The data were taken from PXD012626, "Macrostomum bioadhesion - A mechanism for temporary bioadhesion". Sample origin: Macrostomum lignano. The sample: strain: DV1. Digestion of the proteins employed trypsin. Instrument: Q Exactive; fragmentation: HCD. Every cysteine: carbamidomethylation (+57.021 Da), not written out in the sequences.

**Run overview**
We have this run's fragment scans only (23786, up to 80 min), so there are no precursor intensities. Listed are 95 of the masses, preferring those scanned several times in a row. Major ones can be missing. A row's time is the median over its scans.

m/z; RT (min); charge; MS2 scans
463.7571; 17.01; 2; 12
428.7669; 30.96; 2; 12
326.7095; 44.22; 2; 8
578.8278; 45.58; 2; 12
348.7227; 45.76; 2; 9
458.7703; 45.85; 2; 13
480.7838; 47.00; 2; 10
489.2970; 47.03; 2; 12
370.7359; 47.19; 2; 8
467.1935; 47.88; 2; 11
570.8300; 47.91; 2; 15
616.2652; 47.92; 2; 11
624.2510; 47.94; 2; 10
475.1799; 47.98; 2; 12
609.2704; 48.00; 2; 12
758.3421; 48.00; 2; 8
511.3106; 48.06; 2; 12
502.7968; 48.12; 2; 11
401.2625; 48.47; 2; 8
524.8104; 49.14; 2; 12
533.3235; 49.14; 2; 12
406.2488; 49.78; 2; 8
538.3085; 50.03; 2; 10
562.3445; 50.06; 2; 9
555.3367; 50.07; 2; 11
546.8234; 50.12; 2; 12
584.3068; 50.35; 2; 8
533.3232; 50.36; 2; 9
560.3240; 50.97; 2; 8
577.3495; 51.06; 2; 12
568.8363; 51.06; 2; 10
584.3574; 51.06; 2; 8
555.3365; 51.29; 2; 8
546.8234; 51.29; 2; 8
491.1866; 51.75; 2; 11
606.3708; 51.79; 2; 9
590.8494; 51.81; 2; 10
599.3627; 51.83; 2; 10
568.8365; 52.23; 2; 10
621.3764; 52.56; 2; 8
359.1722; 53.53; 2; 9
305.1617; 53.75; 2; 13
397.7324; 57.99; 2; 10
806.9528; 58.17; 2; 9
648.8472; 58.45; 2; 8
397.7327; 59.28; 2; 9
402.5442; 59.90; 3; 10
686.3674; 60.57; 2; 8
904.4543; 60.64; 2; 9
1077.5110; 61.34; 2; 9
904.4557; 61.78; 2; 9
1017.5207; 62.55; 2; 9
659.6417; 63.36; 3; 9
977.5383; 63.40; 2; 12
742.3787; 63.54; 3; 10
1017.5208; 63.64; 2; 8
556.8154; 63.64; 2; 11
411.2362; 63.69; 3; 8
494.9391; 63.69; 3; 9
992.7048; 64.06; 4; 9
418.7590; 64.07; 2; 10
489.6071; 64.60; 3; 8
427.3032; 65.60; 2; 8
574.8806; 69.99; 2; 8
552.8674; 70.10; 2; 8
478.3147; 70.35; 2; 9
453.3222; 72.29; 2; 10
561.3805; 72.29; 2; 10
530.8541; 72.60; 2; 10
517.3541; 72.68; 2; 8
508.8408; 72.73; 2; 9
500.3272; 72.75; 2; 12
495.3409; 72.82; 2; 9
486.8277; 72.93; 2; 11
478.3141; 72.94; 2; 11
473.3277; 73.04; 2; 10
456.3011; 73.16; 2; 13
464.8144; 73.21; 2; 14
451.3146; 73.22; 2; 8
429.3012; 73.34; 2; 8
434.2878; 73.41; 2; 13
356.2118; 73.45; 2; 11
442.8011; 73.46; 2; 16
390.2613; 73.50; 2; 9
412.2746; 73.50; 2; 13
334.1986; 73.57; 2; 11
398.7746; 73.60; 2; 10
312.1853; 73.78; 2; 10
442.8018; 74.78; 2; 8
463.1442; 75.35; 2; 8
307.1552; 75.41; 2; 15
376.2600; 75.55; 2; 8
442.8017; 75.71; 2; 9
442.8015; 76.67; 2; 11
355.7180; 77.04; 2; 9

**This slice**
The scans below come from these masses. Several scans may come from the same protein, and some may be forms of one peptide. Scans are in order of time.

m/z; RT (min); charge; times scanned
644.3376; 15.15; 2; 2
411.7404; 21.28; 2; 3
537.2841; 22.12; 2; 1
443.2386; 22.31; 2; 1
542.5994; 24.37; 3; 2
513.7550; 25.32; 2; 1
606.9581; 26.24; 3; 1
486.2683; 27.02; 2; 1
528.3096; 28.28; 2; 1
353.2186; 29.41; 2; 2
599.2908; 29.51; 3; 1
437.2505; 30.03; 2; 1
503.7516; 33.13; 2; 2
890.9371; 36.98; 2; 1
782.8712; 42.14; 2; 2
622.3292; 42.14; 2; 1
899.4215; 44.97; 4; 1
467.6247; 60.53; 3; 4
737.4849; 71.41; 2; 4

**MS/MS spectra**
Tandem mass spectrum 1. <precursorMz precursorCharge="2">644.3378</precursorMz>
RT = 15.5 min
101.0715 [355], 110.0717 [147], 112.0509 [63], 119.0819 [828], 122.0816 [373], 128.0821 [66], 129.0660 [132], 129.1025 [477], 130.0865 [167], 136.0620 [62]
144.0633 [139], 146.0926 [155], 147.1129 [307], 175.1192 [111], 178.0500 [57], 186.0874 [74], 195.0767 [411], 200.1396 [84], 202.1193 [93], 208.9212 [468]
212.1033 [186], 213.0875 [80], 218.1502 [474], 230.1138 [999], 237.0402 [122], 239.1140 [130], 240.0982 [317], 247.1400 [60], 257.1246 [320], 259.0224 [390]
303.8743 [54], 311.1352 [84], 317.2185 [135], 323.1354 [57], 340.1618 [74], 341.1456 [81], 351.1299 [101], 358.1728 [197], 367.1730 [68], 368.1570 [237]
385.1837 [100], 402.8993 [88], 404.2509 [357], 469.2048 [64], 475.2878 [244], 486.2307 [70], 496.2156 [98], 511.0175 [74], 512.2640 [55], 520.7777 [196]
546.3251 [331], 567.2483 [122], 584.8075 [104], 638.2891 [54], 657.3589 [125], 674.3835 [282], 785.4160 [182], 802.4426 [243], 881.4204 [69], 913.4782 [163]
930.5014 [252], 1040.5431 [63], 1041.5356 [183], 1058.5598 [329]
Assigned peaks: 147.1129 y1 +K, 218.1502 y2 +A, 317.2185 y3 +V, 404.2509 y4 +S, 475.2878 y5 +A, 546.3251 y6 +A, 674.3835 y7 +Q, 802.4426 y8 +Q, 930.5014 y9 +Q, 1058.5598 y10 +Q, 230.1138 b2 +TQ, 358.1728 b3 +Q, 486.2307 b4 +Q, 129.1025 y1-H2O, 130.0865 y1-NH3, 200.1396 y2-H2O, 657.3589 y7-NH3, 785.4160 y8-NH3, 913.4782 y9-NH3, 1040.5431 y10-H2O, 1041.5356 y10-NH3, 520.7777 y10-H2O++, 584.8075 y11-H2O++, 212.1033 b2-H2O, 213.0875 b2-NH3, 340.1618 b3-H2O, 341.1456 b3-NH3, 469.2048 b4-NH3, 202.1193 a2, 257.1246 internal-QQ, 385.1837 internal-QQQ, 101.0715 immonium Q
Best candidate: TQQQQQAASVAK
Estimated probability: 99%
Other possibilities: nothing close

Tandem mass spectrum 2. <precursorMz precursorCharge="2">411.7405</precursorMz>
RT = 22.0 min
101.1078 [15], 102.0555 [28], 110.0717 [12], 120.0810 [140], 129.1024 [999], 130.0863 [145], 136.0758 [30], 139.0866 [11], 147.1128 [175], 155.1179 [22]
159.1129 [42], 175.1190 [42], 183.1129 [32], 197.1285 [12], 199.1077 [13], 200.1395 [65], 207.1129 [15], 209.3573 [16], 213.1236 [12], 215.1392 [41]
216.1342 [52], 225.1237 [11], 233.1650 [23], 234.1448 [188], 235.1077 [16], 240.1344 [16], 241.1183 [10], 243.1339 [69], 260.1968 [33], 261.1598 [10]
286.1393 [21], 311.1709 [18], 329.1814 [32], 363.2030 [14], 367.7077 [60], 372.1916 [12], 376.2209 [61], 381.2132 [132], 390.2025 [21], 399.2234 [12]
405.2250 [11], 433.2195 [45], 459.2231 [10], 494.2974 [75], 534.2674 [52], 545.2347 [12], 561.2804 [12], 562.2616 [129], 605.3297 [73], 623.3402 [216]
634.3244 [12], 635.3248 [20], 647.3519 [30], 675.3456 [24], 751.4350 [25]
Assigned peaks: 147.1128 y1 +K, 234.1448 y2 +S, 381.2132 y3 +F, 494.2974 y4 +L, 623.3402 y5 +E, 751.4350 y6 +K, 376.2209 y6++, 200.1395 b2 +AK, 329.1814 b3 +E, 129.1024 y1-H2O, 130.0863 y1-NH3, 216.1342 y2-H2O, 363.2030 y3-H2O, 605.3297 y5-H2O, 367.7077 y6-NH3++, 183.1129 b2-NH3, 311.1709 b3-H2O, 213.1236 b4-NH3++, 207.1129 internal-FS-CO, 215.1392 internal-EL-CO, 225.1237 internal-EL-H2O, 233.1650 internal-LF-CO, 235.1077 internal-FS, 243.1339 internal-EL, 261.1598 internal-LF, 372.1916 internal-ELF-H2O, 390.2025 internal-ELF, 101.1078 immonium K, 102.0555 immonium E, 120.0810 immonium F
Best candidate: AKELFSK
Estimated probability: 90%
Other possibilities: nothing close

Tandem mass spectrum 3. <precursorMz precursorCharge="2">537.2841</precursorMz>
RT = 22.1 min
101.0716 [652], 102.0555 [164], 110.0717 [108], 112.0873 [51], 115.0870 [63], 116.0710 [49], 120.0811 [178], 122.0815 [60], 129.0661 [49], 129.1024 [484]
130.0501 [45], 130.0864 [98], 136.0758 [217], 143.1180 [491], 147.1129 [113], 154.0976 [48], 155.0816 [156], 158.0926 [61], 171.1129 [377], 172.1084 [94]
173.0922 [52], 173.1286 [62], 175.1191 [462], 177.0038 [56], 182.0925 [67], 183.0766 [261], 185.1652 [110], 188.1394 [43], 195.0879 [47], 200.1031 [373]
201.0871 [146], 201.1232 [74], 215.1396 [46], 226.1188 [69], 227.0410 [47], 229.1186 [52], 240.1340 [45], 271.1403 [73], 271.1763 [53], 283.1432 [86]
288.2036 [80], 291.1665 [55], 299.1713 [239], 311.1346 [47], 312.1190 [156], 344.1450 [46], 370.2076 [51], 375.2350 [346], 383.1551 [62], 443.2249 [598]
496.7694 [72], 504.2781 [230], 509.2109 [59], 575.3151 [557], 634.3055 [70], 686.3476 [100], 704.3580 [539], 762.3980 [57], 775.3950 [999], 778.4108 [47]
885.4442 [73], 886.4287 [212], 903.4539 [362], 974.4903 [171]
Assigned peaks: 175.1191 y1 +R, 288.2036 y2 +I, 375.2350 y3 +S, 504.2781 y4 +E, 575.3151 y5 +A, 704.3580 y6 +E, 775.3950 y7 +A, 903.4539 y8 +Q, 974.4903 y9 +A, 171.1129 b2 +VA, 299.1713 b3 +Q, 370.2076 b4 +A, 158.0926 y1-NH3, 686.3476 y6-H2O, 885.4442 y8-H2O, 886.4287 y8-NH3, 443.2249 y8-H2O++, 143.1180 a2, 271.1763 a3, 172.1084 internal-AQ-CO, 173.0922 internal-AE-CO, 173.1286 internal-SI-CO, 183.0766 internal-AE-H2O, 200.1031 internal-AQ, 201.0871 internal-AE, 201.1232 internal-SI, 271.1403 internal-AQA, 101.0716 immonium Q, 102.0555 immonium E, 112.0873 immonium R-NH3
Best candidate: VAQAEAESIR
Estimated probability: 99%
Other possibilities: nothing close

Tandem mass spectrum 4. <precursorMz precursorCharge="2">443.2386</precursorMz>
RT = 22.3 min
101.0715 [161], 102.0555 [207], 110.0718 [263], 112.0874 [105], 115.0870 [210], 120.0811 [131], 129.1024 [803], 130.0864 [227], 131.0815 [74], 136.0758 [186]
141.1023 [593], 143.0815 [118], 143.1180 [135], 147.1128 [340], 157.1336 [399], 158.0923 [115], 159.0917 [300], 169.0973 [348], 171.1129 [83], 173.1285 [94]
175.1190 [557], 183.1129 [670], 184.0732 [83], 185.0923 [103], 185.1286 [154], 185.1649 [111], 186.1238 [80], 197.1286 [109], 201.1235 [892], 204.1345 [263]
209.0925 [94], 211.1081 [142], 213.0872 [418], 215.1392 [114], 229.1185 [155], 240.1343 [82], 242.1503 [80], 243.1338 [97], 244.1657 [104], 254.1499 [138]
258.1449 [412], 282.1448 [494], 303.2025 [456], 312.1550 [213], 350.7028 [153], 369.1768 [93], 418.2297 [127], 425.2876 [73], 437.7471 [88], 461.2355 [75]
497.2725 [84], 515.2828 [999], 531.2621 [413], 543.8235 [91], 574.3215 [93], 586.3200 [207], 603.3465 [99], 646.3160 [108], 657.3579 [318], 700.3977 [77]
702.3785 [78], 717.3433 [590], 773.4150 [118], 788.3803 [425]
Assigned peaks: 147.1128 y1 +K, 204.1345 y2 +G, 303.2025 y3 +V, 418.2297 y4 +D, 515.2828 y5 +P, 258.1449 y5++, 586.3200 y6 +A, 657.3579 y7 +A, 229.1185 b2 +EV, 129.1024 y1-H2O, 130.0864 y1-NH3, 186.1238 y2-H2O, 497.2725 y5-H2O, 211.1081 b2-H2O, 282.1448 b3-H2O, 102.0555 a1, 201.1235 a2, 240.1343 internal-AAP, 242.1503 internal-VAA, 312.1550 internal-PDV, 369.1768 internal-PDVG
Best candidate: EVAAPDVGK
Estimated probability: 99%
Other possibilities: nothing close

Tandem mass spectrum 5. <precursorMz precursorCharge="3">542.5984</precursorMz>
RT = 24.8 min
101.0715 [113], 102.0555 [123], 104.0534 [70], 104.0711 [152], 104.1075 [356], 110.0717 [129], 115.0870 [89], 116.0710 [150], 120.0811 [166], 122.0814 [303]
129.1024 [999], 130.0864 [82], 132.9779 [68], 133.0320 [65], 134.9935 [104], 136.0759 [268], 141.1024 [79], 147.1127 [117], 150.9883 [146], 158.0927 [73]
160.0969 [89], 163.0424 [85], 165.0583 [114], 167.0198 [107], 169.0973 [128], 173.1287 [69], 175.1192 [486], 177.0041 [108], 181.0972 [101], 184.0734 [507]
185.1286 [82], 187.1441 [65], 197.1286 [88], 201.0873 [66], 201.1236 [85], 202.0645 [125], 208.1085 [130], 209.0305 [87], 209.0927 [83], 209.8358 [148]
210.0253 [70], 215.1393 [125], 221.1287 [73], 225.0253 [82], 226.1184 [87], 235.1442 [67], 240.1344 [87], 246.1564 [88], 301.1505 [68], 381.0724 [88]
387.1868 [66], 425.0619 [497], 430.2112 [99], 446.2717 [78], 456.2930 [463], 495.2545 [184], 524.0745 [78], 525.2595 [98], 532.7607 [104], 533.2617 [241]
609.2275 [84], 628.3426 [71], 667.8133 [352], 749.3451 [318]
Assigned peaks: 175.1192 y1 +R, 495.2545 y8++, 667.8133 y11++ +TED, 749.3451 y12++ +Y, 158.0927 y1-NH3, 102.0555 immonium E, 136.0759 immonium Y
Best candidate: KYTEDLESAEERR
Estimated probability: 90%
Other possibilities: nothing close

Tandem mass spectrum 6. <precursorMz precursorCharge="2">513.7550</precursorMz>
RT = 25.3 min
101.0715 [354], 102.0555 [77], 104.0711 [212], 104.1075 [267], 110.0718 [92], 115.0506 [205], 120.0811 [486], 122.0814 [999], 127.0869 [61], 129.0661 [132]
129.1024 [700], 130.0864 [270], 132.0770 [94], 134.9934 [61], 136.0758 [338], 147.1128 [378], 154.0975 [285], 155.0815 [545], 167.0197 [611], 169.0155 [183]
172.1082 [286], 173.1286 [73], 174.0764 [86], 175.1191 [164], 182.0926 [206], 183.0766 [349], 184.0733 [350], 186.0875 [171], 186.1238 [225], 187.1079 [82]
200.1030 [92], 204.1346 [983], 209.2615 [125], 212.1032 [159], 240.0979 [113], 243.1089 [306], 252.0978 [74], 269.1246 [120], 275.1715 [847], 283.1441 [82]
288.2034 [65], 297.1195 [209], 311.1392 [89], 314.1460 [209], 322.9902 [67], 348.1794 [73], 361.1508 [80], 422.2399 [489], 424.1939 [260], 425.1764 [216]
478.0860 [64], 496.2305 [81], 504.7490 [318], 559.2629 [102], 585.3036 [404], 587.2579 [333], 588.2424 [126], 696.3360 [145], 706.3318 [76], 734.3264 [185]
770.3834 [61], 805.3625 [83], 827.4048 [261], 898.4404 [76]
Assigned peaks: 147.1128 y1 +K, 204.1346 y2 +G, 275.1715 y3 +A, 422.2399 y4 +F, 585.3036 y5 +Y, 770.3834 y7 +GQ, 827.4048 y8 +G, 898.4404 y9 +A, 200.1030 b2 +QA, 314.1460 b4 +GG, 129.1024 y1-H2O, 130.0864 y1-NH3, 186.1238 y2-H2O, 187.1079 y2-NH3, 696.3360 y6-NH3, 182.0926 b2-H2O, 183.0766 b2-NH3, 240.0979 b3-NH3, 297.1195 b4-NH3, 424.1939 b5-H2O, 425.1764 b5-NH3, 587.2579 b6-H2O, 588.2424 b6-NH3, 734.3264 b7-H2O, 805.3625 b8-H2O, 101.0715 a1, 172.1082 a2, 504.7490 p-H2O++, 115.0506 internal-GG, 129.0661 internal-AG, 186.0875 internal-GQ, 243.1089 internal-GGQ, 283.1441 internal-YF-CO, 311.1392 internal-YF, 120.0811 immonium F, 136.0758 immonium Y
Best candidate: QAGGQYFAGK
Estimated probability: 99%
Other possibilities: nothing close

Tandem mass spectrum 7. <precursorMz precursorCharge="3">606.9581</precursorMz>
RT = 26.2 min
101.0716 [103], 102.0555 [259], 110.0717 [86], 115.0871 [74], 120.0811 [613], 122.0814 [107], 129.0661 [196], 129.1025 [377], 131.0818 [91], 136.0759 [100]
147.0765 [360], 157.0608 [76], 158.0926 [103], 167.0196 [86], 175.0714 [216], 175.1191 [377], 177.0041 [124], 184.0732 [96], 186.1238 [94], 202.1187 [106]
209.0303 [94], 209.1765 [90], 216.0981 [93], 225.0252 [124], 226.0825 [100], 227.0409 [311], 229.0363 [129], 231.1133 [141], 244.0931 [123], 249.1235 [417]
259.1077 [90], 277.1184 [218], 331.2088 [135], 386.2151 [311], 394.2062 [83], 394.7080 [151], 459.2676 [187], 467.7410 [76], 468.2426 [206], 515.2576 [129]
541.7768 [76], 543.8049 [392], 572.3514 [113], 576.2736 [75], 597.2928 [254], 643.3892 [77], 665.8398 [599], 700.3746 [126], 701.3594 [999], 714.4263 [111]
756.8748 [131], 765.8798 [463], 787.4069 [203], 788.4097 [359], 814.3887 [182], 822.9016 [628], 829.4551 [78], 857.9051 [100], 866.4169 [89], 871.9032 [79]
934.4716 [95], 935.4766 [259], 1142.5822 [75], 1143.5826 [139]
Assigned peaks: 175.1191 y1 +R, 331.2088 y3 +GV, 459.2676 y4 +Q, 572.3514 y5 +I, 643.3892 y6 +A, 714.4263 y7 +A, 829.4551 y8 +D, 543.8049 y10++ +TR, 665.8398 y12++ +DE, 701.3594 y13++ +A, 765.8798 y14++ +E, 822.9016 y15++ +N, 866.4169 y16++ +S, 175.0714 b2 +SS, 158.0926 y1-NH3, 756.8748 y14-H2O++, 814.3887 y15-NH3++, 857.9051 y16-NH3++, 157.0608 b2-H2O, 147.0765 a2, 216.0981 internal-NE-CO, 226.0825 internal-NE-H2O, 244.0931 internal-NE, 101.0716 immonium Q, 102.0555 immonium E
Best candidate: SSNEADETRDAAIQGVR
Estimated probability: 99%
Other possibilities: nothing close
Looks chimeric with: EFFSGKEPNR/2 at m/z 605.80, with 277.1184 b2, 386.2151 y3, 515.2576 y4, 700.3746 y6, 787.4069 y7, 934.4716 y8

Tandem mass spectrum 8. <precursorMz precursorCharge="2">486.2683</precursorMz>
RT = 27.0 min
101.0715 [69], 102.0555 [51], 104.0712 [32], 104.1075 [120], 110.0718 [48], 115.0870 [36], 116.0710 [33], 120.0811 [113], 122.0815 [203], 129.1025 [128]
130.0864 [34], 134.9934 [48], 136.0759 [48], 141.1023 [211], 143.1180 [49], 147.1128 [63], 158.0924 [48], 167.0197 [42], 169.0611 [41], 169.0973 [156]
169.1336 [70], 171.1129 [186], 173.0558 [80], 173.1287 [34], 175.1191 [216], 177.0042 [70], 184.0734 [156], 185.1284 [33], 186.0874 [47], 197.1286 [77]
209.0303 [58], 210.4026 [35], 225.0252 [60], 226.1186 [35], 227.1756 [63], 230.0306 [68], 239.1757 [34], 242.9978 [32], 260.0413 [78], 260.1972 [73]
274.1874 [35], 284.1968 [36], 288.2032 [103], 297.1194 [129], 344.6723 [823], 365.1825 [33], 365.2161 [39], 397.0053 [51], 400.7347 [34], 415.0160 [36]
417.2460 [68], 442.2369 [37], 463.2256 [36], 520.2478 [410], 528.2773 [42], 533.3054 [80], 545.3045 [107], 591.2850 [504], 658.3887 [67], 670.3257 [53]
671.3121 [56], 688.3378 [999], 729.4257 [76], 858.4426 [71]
Assigned peaks: 175.1191 y1 +R, 463.2256 y4 +NSS, 520.2478 y5 +G, 591.2850 y6 +A, 688.3378 y7 +P, 344.6723 y7++, 858.4426 y9 +GL, 171.1129 b2 +LG, 284.1968 b3 +L, 158.0924 y1-NH3, 670.3257 y7-H2O, 671.3121 y7-NH3, 143.1180 a2, 141.1023 internal-PA-CO, 169.0973 internal-PA, 226.1186 internal-PAG
Best candidate: LGLPAGNSSR
Estimated probability: 99%
Other possibilities: nothing close

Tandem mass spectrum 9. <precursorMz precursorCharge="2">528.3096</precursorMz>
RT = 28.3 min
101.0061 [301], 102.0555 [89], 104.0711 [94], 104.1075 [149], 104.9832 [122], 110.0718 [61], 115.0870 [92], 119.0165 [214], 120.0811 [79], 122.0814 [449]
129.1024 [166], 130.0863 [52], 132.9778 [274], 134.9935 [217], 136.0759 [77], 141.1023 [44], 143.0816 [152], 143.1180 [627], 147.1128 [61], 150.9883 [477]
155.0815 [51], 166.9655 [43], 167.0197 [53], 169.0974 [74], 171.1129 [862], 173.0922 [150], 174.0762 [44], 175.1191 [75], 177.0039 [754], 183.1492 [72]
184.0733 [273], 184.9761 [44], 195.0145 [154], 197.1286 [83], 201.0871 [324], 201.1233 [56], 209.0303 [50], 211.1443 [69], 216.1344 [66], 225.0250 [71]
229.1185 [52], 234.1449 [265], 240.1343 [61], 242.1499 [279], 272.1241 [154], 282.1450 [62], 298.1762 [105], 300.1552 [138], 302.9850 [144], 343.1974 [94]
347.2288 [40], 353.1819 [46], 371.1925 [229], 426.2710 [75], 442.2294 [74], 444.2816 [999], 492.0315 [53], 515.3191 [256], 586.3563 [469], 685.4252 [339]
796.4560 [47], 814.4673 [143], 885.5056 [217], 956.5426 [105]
Assigned peaks: 147.1128 y1 +K, 234.1449 y2 +S, 347.2288 y3 +L, 444.2816 y4 +P, 515.3191 y5 +A, 586.3563 y6 +A, 685.4252 y7 +V, 814.4673 y8 +E, 885.5056 y9 +A, 956.5426 y10 +A, 171.1129 b2 +VA, 242.1499 b3 +A, 371.1925 b4 +E, 129.1024 y1-H2O, 130.0863 y1-NH3, 216.1344 y2-H2O, 426.2710 y4-H2O, 796.4560 y8-H2O, 353.1819 b4-H2O, 143.1180 a2, 343.1974 a4, 115.0870 internal-AA-CO, 141.1023 internal-AP-CO, 143.0816 internal-AA, 169.0974 internal-AP, 173.0922 internal-AE-CO, 183.1492 internal-PL-CO, 201.0871 internal-AE, 201.1233 internal-LS, 211.1443 internal-PL, 229.1185 internal-EV, 240.1343 internal-AAP, 272.1241 internal-AAE, 282.1450 internal-AEV-H2O, 298.1762 internal-PLS, 300.1552 internal-AEV, 102.0555 immonium E
Best candidate: VAAEVAAPLSK
Estimated probability: 99%
Other possibilities: nothing close

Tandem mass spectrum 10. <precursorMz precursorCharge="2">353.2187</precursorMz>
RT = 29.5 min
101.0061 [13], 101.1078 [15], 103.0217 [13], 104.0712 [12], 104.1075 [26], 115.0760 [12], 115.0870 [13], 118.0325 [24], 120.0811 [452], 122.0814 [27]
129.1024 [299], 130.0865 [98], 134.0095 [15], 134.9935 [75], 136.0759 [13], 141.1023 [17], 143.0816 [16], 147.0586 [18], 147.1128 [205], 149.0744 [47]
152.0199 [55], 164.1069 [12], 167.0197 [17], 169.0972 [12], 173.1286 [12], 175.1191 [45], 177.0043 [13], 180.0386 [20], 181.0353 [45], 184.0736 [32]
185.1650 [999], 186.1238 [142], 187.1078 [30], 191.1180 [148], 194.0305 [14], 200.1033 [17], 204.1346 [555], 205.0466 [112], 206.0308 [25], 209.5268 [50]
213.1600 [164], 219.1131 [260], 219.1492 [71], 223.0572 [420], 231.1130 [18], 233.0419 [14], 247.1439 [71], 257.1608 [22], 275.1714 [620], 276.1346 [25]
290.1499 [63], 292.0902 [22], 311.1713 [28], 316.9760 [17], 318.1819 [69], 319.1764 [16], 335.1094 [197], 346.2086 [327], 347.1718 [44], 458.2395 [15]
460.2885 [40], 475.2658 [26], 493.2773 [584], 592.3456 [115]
Assigned peaks: 147.1128 y1 +K, 204.1346 y2 +G, 275.1714 y3 +A, 346.2086 y4 +A, 493.2773 y5 +F, 247.1439 y5++, 592.3456 y6 +V, 213.1600 b2 +LV, 129.1024 y1-H2O, 130.0865 y1-NH3, 186.1238 y2-H2O, 187.1078 y2-NH3, 257.1608 y3-H2O, 185.1650 a2, 115.0870 internal-AA-CO, 143.0816 internal-AA, 191.1180 internal-FA-CO, 200.1033 internal-AAG, 219.1131 internal-FA, 290.1499 internal-FAA, 318.1819 internal-VFA, 347.1718 internal-FAAG, 101.1078 immonium K, 120.0811 immonium F
Best candidate: LVFAAGK
Estimated probability: 99%
Other possibilities: nothing close

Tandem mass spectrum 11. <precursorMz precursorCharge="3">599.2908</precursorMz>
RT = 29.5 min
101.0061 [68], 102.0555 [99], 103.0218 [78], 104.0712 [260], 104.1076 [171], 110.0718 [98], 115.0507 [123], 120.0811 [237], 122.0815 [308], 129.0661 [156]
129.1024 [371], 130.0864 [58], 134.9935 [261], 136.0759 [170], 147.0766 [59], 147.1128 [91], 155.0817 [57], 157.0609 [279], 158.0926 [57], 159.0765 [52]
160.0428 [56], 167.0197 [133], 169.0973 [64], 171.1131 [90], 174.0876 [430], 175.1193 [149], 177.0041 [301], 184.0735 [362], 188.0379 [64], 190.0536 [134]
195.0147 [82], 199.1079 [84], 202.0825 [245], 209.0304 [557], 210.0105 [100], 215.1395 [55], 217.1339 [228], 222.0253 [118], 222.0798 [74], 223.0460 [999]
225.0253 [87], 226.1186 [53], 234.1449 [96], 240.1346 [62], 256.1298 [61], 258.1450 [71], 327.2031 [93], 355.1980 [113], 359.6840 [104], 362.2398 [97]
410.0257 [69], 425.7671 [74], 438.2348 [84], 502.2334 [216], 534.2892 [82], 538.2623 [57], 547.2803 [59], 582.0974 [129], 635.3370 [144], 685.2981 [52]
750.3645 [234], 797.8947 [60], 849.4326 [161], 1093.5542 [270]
Assigned peaks: 147.1128 y1 +K, 234.1449 y2 +S, 362.2398 y3 +K, 534.2892 y5 +GD, 635.3370 y6 +T, 750.3645 y7 +D, 849.4326 y8 +V, 1093.5542 y10 +PF, 547.2803 y10++, 797.8947 y15++, 202.0825 b2 +NS, 129.1024 y1-H2O, 130.0864 y1-NH3, 184.0735 b2-H2O, 538.2623 b6-H2O, 685.2981 b7-H2O, 174.0876 a2, 240.1346 internal-TGV-H2O, 256.1298 internal-PTG, 258.1450 internal-TGV, 355.1980 internal-PTGV, 502.2334 internal-PTGVM(+15.99), 120.0811 immonium F
Best candidate: NSPTGVM(+15.99)PFVDTGDKSK
Estimated probability: 99%
Other possibilities: nothing close

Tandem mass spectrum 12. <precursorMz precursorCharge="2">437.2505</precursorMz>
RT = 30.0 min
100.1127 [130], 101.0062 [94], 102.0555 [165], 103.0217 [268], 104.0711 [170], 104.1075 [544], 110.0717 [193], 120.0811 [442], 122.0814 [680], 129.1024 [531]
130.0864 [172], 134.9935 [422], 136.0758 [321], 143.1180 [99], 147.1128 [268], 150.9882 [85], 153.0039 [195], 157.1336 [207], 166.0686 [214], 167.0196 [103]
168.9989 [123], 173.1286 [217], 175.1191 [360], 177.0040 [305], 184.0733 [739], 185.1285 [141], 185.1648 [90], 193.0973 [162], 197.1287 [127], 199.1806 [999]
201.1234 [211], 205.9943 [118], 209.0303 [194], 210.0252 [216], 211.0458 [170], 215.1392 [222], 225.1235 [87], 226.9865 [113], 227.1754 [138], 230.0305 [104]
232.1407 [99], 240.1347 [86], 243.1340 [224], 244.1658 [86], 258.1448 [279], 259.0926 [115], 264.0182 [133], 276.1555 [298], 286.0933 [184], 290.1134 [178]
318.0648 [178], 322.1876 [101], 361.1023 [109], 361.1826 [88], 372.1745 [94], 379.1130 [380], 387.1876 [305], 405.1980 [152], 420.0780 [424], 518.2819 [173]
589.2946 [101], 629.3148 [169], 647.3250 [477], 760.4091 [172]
Assigned peaks: 147.1128 y1 +K, 276.1555 y2 +E, 405.1980 y3 +E, 518.2819 y4 +I, 647.3250 y5 +E, 760.4091 y6 +I, 227.1754 b2 +LI, 129.1024 y1-H2O, 130.0864 y1-NH3, 258.1448 y2-H2O, 387.1876 y3-H2O, 629.3148 y5-H2O, 199.1806 a2, 372.1745 internal-EIE, 102.0555 immonium E
Best candidate: LIEIEEK
Estimated probability: 99%
Other possibilities: nothing close

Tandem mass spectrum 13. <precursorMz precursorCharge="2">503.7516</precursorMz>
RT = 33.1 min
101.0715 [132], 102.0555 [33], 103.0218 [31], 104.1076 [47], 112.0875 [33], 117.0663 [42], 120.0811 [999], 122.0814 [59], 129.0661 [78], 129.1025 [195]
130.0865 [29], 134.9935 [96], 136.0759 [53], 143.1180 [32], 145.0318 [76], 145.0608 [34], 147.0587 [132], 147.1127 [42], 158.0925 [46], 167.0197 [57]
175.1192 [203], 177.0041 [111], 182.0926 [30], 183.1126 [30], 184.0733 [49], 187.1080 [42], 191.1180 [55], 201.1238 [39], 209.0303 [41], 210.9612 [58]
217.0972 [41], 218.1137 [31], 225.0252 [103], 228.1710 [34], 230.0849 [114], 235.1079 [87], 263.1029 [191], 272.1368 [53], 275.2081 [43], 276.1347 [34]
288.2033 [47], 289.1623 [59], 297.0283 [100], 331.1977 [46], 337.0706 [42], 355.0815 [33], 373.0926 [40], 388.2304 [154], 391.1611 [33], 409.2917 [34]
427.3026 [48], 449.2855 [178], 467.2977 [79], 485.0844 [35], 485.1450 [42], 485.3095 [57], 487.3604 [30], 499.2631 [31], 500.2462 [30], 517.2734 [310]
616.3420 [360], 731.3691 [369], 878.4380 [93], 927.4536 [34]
Assigned peaks: 175.1192 y1 +R, 289.1623 y2 +N, 388.2304 y3 +V, 517.2734 y4 +E, 616.3420 y5 +V, 731.3691 y6 +D, 878.4380 y7 +F, 129.0661 b2 +GA, 276.1347 b3 +F, 391.1611 b4 +D, 158.0925 y1-NH3, 272.1368 y2-NH3, 499.2631 y4-H2O, 500.2462 y4-NH3, 101.0715 a2, 235.1079 internal-FD-CO, 263.1029 internal-FD, 102.0555 immonium E, 112.0875 immonium R-NH3, 120.0811 immonium F
Best candidate: GAFDVEVNR
Estimated probability: 99%
Other possibilities: nothing close

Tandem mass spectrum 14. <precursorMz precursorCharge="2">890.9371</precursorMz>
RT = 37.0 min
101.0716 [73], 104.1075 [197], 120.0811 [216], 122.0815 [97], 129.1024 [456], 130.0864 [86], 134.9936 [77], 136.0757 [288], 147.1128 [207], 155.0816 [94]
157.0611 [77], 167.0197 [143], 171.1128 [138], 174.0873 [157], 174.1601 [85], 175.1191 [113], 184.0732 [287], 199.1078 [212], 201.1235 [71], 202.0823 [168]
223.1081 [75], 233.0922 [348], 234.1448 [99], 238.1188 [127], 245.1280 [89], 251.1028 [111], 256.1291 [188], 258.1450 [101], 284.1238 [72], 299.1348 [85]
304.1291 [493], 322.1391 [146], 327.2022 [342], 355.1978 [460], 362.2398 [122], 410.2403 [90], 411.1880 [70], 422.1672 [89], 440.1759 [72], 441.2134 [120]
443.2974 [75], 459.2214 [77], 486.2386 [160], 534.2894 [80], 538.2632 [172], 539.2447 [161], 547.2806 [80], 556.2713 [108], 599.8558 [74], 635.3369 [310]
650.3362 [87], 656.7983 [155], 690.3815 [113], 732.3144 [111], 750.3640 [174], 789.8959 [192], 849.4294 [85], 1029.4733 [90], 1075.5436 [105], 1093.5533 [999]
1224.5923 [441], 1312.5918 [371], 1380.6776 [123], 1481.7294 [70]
Assigned peaks: 147.1128 y1 +K, 234.1448 y2 +S, 362.2398 y3 +K, 534.2894 y5 +GD, 635.3369 y6 +T, 750.3640 y7 +D, 849.4294 y8 +V, 1093.5533 y10 +PF, 547.2806 y10++, 1224.5923 y11 +M, 1380.6776 y13 +GV, 1481.7294 y14 +T, 789.8959 y15++ +P, 202.0823 b2 +NS, 299.1348 b3 +P, 556.2713 b6 +TGV, 129.1024 y1-H2O, 130.0864 y1-NH3, 1075.5436 y10-H2O, 184.0732 b2-H2O, 440.1759 b5-NH3, 538.2632 b6-H2O, 539.2447 b6-NH3, 174.0873 a2, 171.1128 internal-PT-CO, 199.1078 internal-PT, 238.1188 internal-PTG-H2O, 245.1280 internal-PF, 256.1291 internal-PTG, 258.1450 internal-TGV, 355.1978 internal-PTGV, 459.2214 internal-PFVD, 486.2386 internal-PTGVM, 120.0811 immonium F
Best candidate: NSPTGVMPFVDTGDKSK as its M+1 isotope
Estimated probability: 99%
Other possibilities: nothing close

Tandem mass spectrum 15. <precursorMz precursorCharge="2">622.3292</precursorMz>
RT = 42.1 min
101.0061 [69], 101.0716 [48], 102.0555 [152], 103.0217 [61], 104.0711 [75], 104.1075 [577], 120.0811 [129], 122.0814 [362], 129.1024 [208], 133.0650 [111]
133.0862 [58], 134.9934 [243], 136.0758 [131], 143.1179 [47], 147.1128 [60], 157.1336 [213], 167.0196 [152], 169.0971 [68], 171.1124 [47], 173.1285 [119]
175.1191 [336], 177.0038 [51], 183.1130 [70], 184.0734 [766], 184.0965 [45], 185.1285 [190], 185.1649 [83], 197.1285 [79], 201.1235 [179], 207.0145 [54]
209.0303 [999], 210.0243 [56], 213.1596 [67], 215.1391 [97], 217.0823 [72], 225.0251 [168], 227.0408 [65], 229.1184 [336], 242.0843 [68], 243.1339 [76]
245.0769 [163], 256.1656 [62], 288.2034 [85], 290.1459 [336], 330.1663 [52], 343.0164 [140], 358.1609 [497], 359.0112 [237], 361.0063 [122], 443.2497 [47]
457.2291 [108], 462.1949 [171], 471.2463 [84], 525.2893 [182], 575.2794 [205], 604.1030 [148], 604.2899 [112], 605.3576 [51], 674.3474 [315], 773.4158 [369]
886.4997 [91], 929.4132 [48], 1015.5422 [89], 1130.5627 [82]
Assigned peaks: 175.1191 y1 +R, 290.1459 y2 +D, 462.1949 y4 +GD, 575.2794 y5 +L, 674.3474 y6 +V, 773.4158 y7 +V, 886.4997 y8 +I, 1015.5422 y9 +E, 1130.5627 y10 +D, 229.1184 b2 +ID, 358.1609 b3 +E, 471.2463 b4 +I, 201.1235 a2, 330.1663 a3, 443.2497 a4, 457.2291 internal-DEIV, 102.0555 immonium E
Best candidate: IDEIVVLGDDR
Estimated probability: 99%
Other possibilities: nothing close

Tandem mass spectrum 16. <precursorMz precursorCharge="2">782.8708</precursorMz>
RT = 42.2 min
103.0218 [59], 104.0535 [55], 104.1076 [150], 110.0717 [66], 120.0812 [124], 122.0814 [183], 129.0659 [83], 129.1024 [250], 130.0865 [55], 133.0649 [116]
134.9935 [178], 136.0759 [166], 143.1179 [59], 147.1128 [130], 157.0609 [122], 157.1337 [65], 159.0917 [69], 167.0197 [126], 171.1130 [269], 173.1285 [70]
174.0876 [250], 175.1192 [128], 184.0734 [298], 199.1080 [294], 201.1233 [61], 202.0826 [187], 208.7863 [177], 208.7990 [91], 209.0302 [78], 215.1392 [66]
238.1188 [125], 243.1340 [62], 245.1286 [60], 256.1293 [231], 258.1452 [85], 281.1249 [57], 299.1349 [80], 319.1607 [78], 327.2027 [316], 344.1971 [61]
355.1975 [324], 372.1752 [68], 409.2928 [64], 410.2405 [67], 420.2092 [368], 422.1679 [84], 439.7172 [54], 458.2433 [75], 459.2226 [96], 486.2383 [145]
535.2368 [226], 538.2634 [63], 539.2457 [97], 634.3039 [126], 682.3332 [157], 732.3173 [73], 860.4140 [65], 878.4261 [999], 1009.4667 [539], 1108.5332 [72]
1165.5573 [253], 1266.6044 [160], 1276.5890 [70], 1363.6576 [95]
Relative to scan 11, the neutral mass is about 231.12 Da lighter. Shared peaks include scan 11's b2 and y1. Shifted by that mass, divided by the ion's charge: that scan's y15++ to 682.3332 (y13++ here).
Assigned peaks: 147.1128 y1 +K, 319.1607 y3 +GD, 420.2092 y4 +T, 535.2368 y5 +D, 634.3039 y6 +V, 878.4261 y8 +PF, 439.7172 y8++, 1009.4667 y9 +M, 1108.5332 y10 +V, 1165.5573 y11 +G, 1266.6044 y12 +T, 1363.6576 y13 +P, 682.3332 y13++, 202.0826 b2 +NS, 299.1349 b3 +P, 129.1024 y1-H2O, 130.0865 y1-NH3, 860.4140 y8-H2O, 184.0734 b2-H2O, 281.1249 b3-H2O, 538.2634 b6-H2O, 539.2457 b6-NH3, 174.0876 a2, 171.1130 internal-PT-CO, 199.1080 internal-PT, 238.1188 internal-PTG-H2O, 245.1286 internal-PF, 256.1293 internal-PTG, 258.1452 internal-TGV, 344.1971 internal-PFV, 355.1975 internal-PTGV, 459.2226 internal-PFVD, 486.2383 internal-PTGVM, 104.0535 immonium M, 120.0812 immonium F
Best candidate: NSPTGVMPFVDTGDK
Estimated probability: 99%
Other possibilities: nothing close

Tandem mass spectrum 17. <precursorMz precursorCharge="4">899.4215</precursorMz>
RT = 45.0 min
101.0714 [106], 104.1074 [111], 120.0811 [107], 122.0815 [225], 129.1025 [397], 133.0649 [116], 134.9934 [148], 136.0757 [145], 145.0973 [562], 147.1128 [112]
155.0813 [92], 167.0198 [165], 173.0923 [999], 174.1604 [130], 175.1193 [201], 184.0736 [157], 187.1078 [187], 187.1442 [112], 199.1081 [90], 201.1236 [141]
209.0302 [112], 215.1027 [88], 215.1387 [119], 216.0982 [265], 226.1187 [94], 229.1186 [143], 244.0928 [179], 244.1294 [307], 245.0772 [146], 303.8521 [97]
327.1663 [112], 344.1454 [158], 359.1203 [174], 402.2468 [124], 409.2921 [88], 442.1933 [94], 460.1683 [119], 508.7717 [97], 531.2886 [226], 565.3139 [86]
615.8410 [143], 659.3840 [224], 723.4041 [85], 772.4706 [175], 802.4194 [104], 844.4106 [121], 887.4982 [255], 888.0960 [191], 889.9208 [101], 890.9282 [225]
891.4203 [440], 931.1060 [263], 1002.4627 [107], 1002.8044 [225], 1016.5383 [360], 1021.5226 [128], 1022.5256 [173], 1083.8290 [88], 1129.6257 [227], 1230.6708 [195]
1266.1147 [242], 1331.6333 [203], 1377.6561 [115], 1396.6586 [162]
Assigned peaks: 175.1193 y1 +R, 402.2468 y3 +QV, 531.2886 y4 +E, 659.3840 y5 +K, 772.4706 y6 +I, 887.4982 y7 +D, 1016.5383 y8 +E, 508.7717 y8++, 1129.6257 y9 +L, 565.3139 y9++, 1230.6708 y10 +T, 615.8410 y10++, 1266.1147 y23++, 844.4106 y23+++, 1331.6333 y24++ +M, 888.0960 y24+++, 931.1060 y25+++ +E, 1002.4627 y27+++ +DV, 173.0923 b2 +TA, 244.1294 b3 +A, 155.0813 b2-H2O, 226.1187 b3-H2O, 327.1663 b4-H2O, 442.1933 b5-NH3, 145.0973 a2, 187.1078 internal-DV-CO, 187.1442 internal-TL-CO, 201.1236 internal-VE-CO, 215.1027 internal-DV, 215.1387 internal-TL, 216.0982 internal-TN, 229.1186 internal-VE, 244.0928 internal-NE, 245.0772 internal-ED, 344.1454 internal-EDV, 359.1203 internal-NED, 460.1683 internal-TNED, 101.0714 immonium Q, 1002.8044 y27+++ 13C
Best candidate: TAATNEDVEMGDDEAARADADTLTLEDIKEQVR as its M+2 isotope
Estimated probability: 90%
Other possibilities: TAATN(+0.98)EDVEMGDDEAARADADTLTLEDIKEQVR as its M+1 isotope [10%]

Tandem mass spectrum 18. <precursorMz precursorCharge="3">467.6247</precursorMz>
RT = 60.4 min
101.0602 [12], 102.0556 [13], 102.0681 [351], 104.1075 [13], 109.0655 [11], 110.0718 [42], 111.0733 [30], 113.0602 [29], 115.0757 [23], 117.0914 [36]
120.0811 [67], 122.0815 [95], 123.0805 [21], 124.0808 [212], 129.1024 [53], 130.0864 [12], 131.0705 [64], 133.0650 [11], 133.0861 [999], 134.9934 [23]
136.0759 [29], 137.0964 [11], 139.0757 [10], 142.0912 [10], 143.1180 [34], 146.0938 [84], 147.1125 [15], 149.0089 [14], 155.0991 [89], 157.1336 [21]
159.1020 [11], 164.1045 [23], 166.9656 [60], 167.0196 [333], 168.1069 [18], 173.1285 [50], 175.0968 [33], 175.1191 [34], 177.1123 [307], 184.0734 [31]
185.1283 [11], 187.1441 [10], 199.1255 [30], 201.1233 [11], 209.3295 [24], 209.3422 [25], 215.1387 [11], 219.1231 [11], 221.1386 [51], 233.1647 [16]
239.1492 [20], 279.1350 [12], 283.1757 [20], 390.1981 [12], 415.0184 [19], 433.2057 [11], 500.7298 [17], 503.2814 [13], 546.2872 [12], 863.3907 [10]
Assigned peaks: no assignments
Best candidate: not identified

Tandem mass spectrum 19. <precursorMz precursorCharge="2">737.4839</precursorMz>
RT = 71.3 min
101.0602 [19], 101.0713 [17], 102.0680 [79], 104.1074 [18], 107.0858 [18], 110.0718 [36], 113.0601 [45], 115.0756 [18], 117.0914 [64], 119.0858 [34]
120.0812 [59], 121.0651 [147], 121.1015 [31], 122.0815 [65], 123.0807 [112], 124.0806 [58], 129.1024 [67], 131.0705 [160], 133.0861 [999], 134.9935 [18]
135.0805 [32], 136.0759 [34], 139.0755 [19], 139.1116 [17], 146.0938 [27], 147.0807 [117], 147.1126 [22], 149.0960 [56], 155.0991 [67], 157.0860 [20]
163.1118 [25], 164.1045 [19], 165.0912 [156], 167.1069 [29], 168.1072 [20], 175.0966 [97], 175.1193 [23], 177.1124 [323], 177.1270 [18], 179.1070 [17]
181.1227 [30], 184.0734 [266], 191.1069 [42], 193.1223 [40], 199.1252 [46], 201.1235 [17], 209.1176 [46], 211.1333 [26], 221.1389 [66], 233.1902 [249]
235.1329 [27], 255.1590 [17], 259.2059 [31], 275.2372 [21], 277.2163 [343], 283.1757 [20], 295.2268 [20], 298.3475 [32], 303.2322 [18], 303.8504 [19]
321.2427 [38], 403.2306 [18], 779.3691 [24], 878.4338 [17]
Assigned peaks: no assignments
Best candidate: no confident match

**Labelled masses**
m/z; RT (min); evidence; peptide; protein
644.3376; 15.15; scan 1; TQQQQQAASVAK; PCI domain-containing protein (A0A267F046)
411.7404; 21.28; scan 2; AKELFSK; -
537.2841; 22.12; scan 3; VAQAEAESIR; Uncharacterized protein (A0A267E271)
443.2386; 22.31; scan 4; EVAAPDVGK; Uncharacterized protein (A0A267E271)
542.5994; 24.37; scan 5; KYTEDLESAEERR; PCI domain-containing protein (A0A267F046)
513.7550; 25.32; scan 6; QAGGQYFAGK; Glutathione transferase (A0A267GZD7)
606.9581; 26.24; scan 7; SSNEADETRDAAIQGVR; Hemerythrin domain-containing protein (A0A1I8J8A8)
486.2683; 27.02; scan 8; LGLPAGNSSR; Hemerythrin domain-containing protein (A0A1I8J8A8)
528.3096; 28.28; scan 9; VAAEVAAPLSK; Uncharacterized protein (A0A267E271)
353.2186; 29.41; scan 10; LVFAAGK; Glutathione transferase (A0A267GZD7)
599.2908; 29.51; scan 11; NSPTGVM(+15.99)PFVDTGDKSK; Glutathione transferase (A0A267GZD7)
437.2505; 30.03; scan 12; LIEIEEK; Uncharacterized protein (A0A267E271)
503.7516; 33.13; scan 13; GAFDVEVNR; Uncharacterized protein (A0A267E271)
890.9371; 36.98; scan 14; NSPTGVMPFVDTGDKSK as its M+1 isotope; Glutathione transferase (A0A267GZD7)
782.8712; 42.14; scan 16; NSPTGVMPFVDTGDK; Glutathione transferase (A0A267GZD7)
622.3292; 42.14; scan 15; IDEIVVLGDDR; Uncharacterized protein (A0A267E271)
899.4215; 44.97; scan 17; TAATNEDVEMGDDEAARADADTLTLEDIKEQVR as its M+2 isotope; PCI domain-containing protein (A0A267F046)
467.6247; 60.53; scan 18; likely an ethoxylated polymer, in a series 44.026 Da apart in neutral mass; -
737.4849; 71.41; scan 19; likely an ethoxylated polymer, in a series 44.026 Da apart in neutral mass; -

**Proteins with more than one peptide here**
- Scans 1, 5 and 17: 3 peptides of PCI domain-containing protein (BOX15_Mlig003045g1, A0A267F046). These scans cover residues 27-71 and 485-497 of its 518 residues.
- Scans 3, 4, 9, 12, 13 and 15: 6 peptides of Uncharacterized protein (BOX15_Mlig021811g1, A0A267E271). These scans cover residues 136-144, 224-232, 267-273, 311-320 and 367-388 of its 426 residues.
- Scans 6, 10, 11, 14 and 16: 4 peptides of Glutathione transferase (BOX15_Mlig021791g1, A0A267GZD7). These scans cover residues 22-28, 47-63 and 143-152 of its 207 residues.
- Scans 7 and 8: 2 peptides of Hemerythrin domain-containing protein (A0A1I8J8A8). These scans cover residues 28-54 of its 276 residues.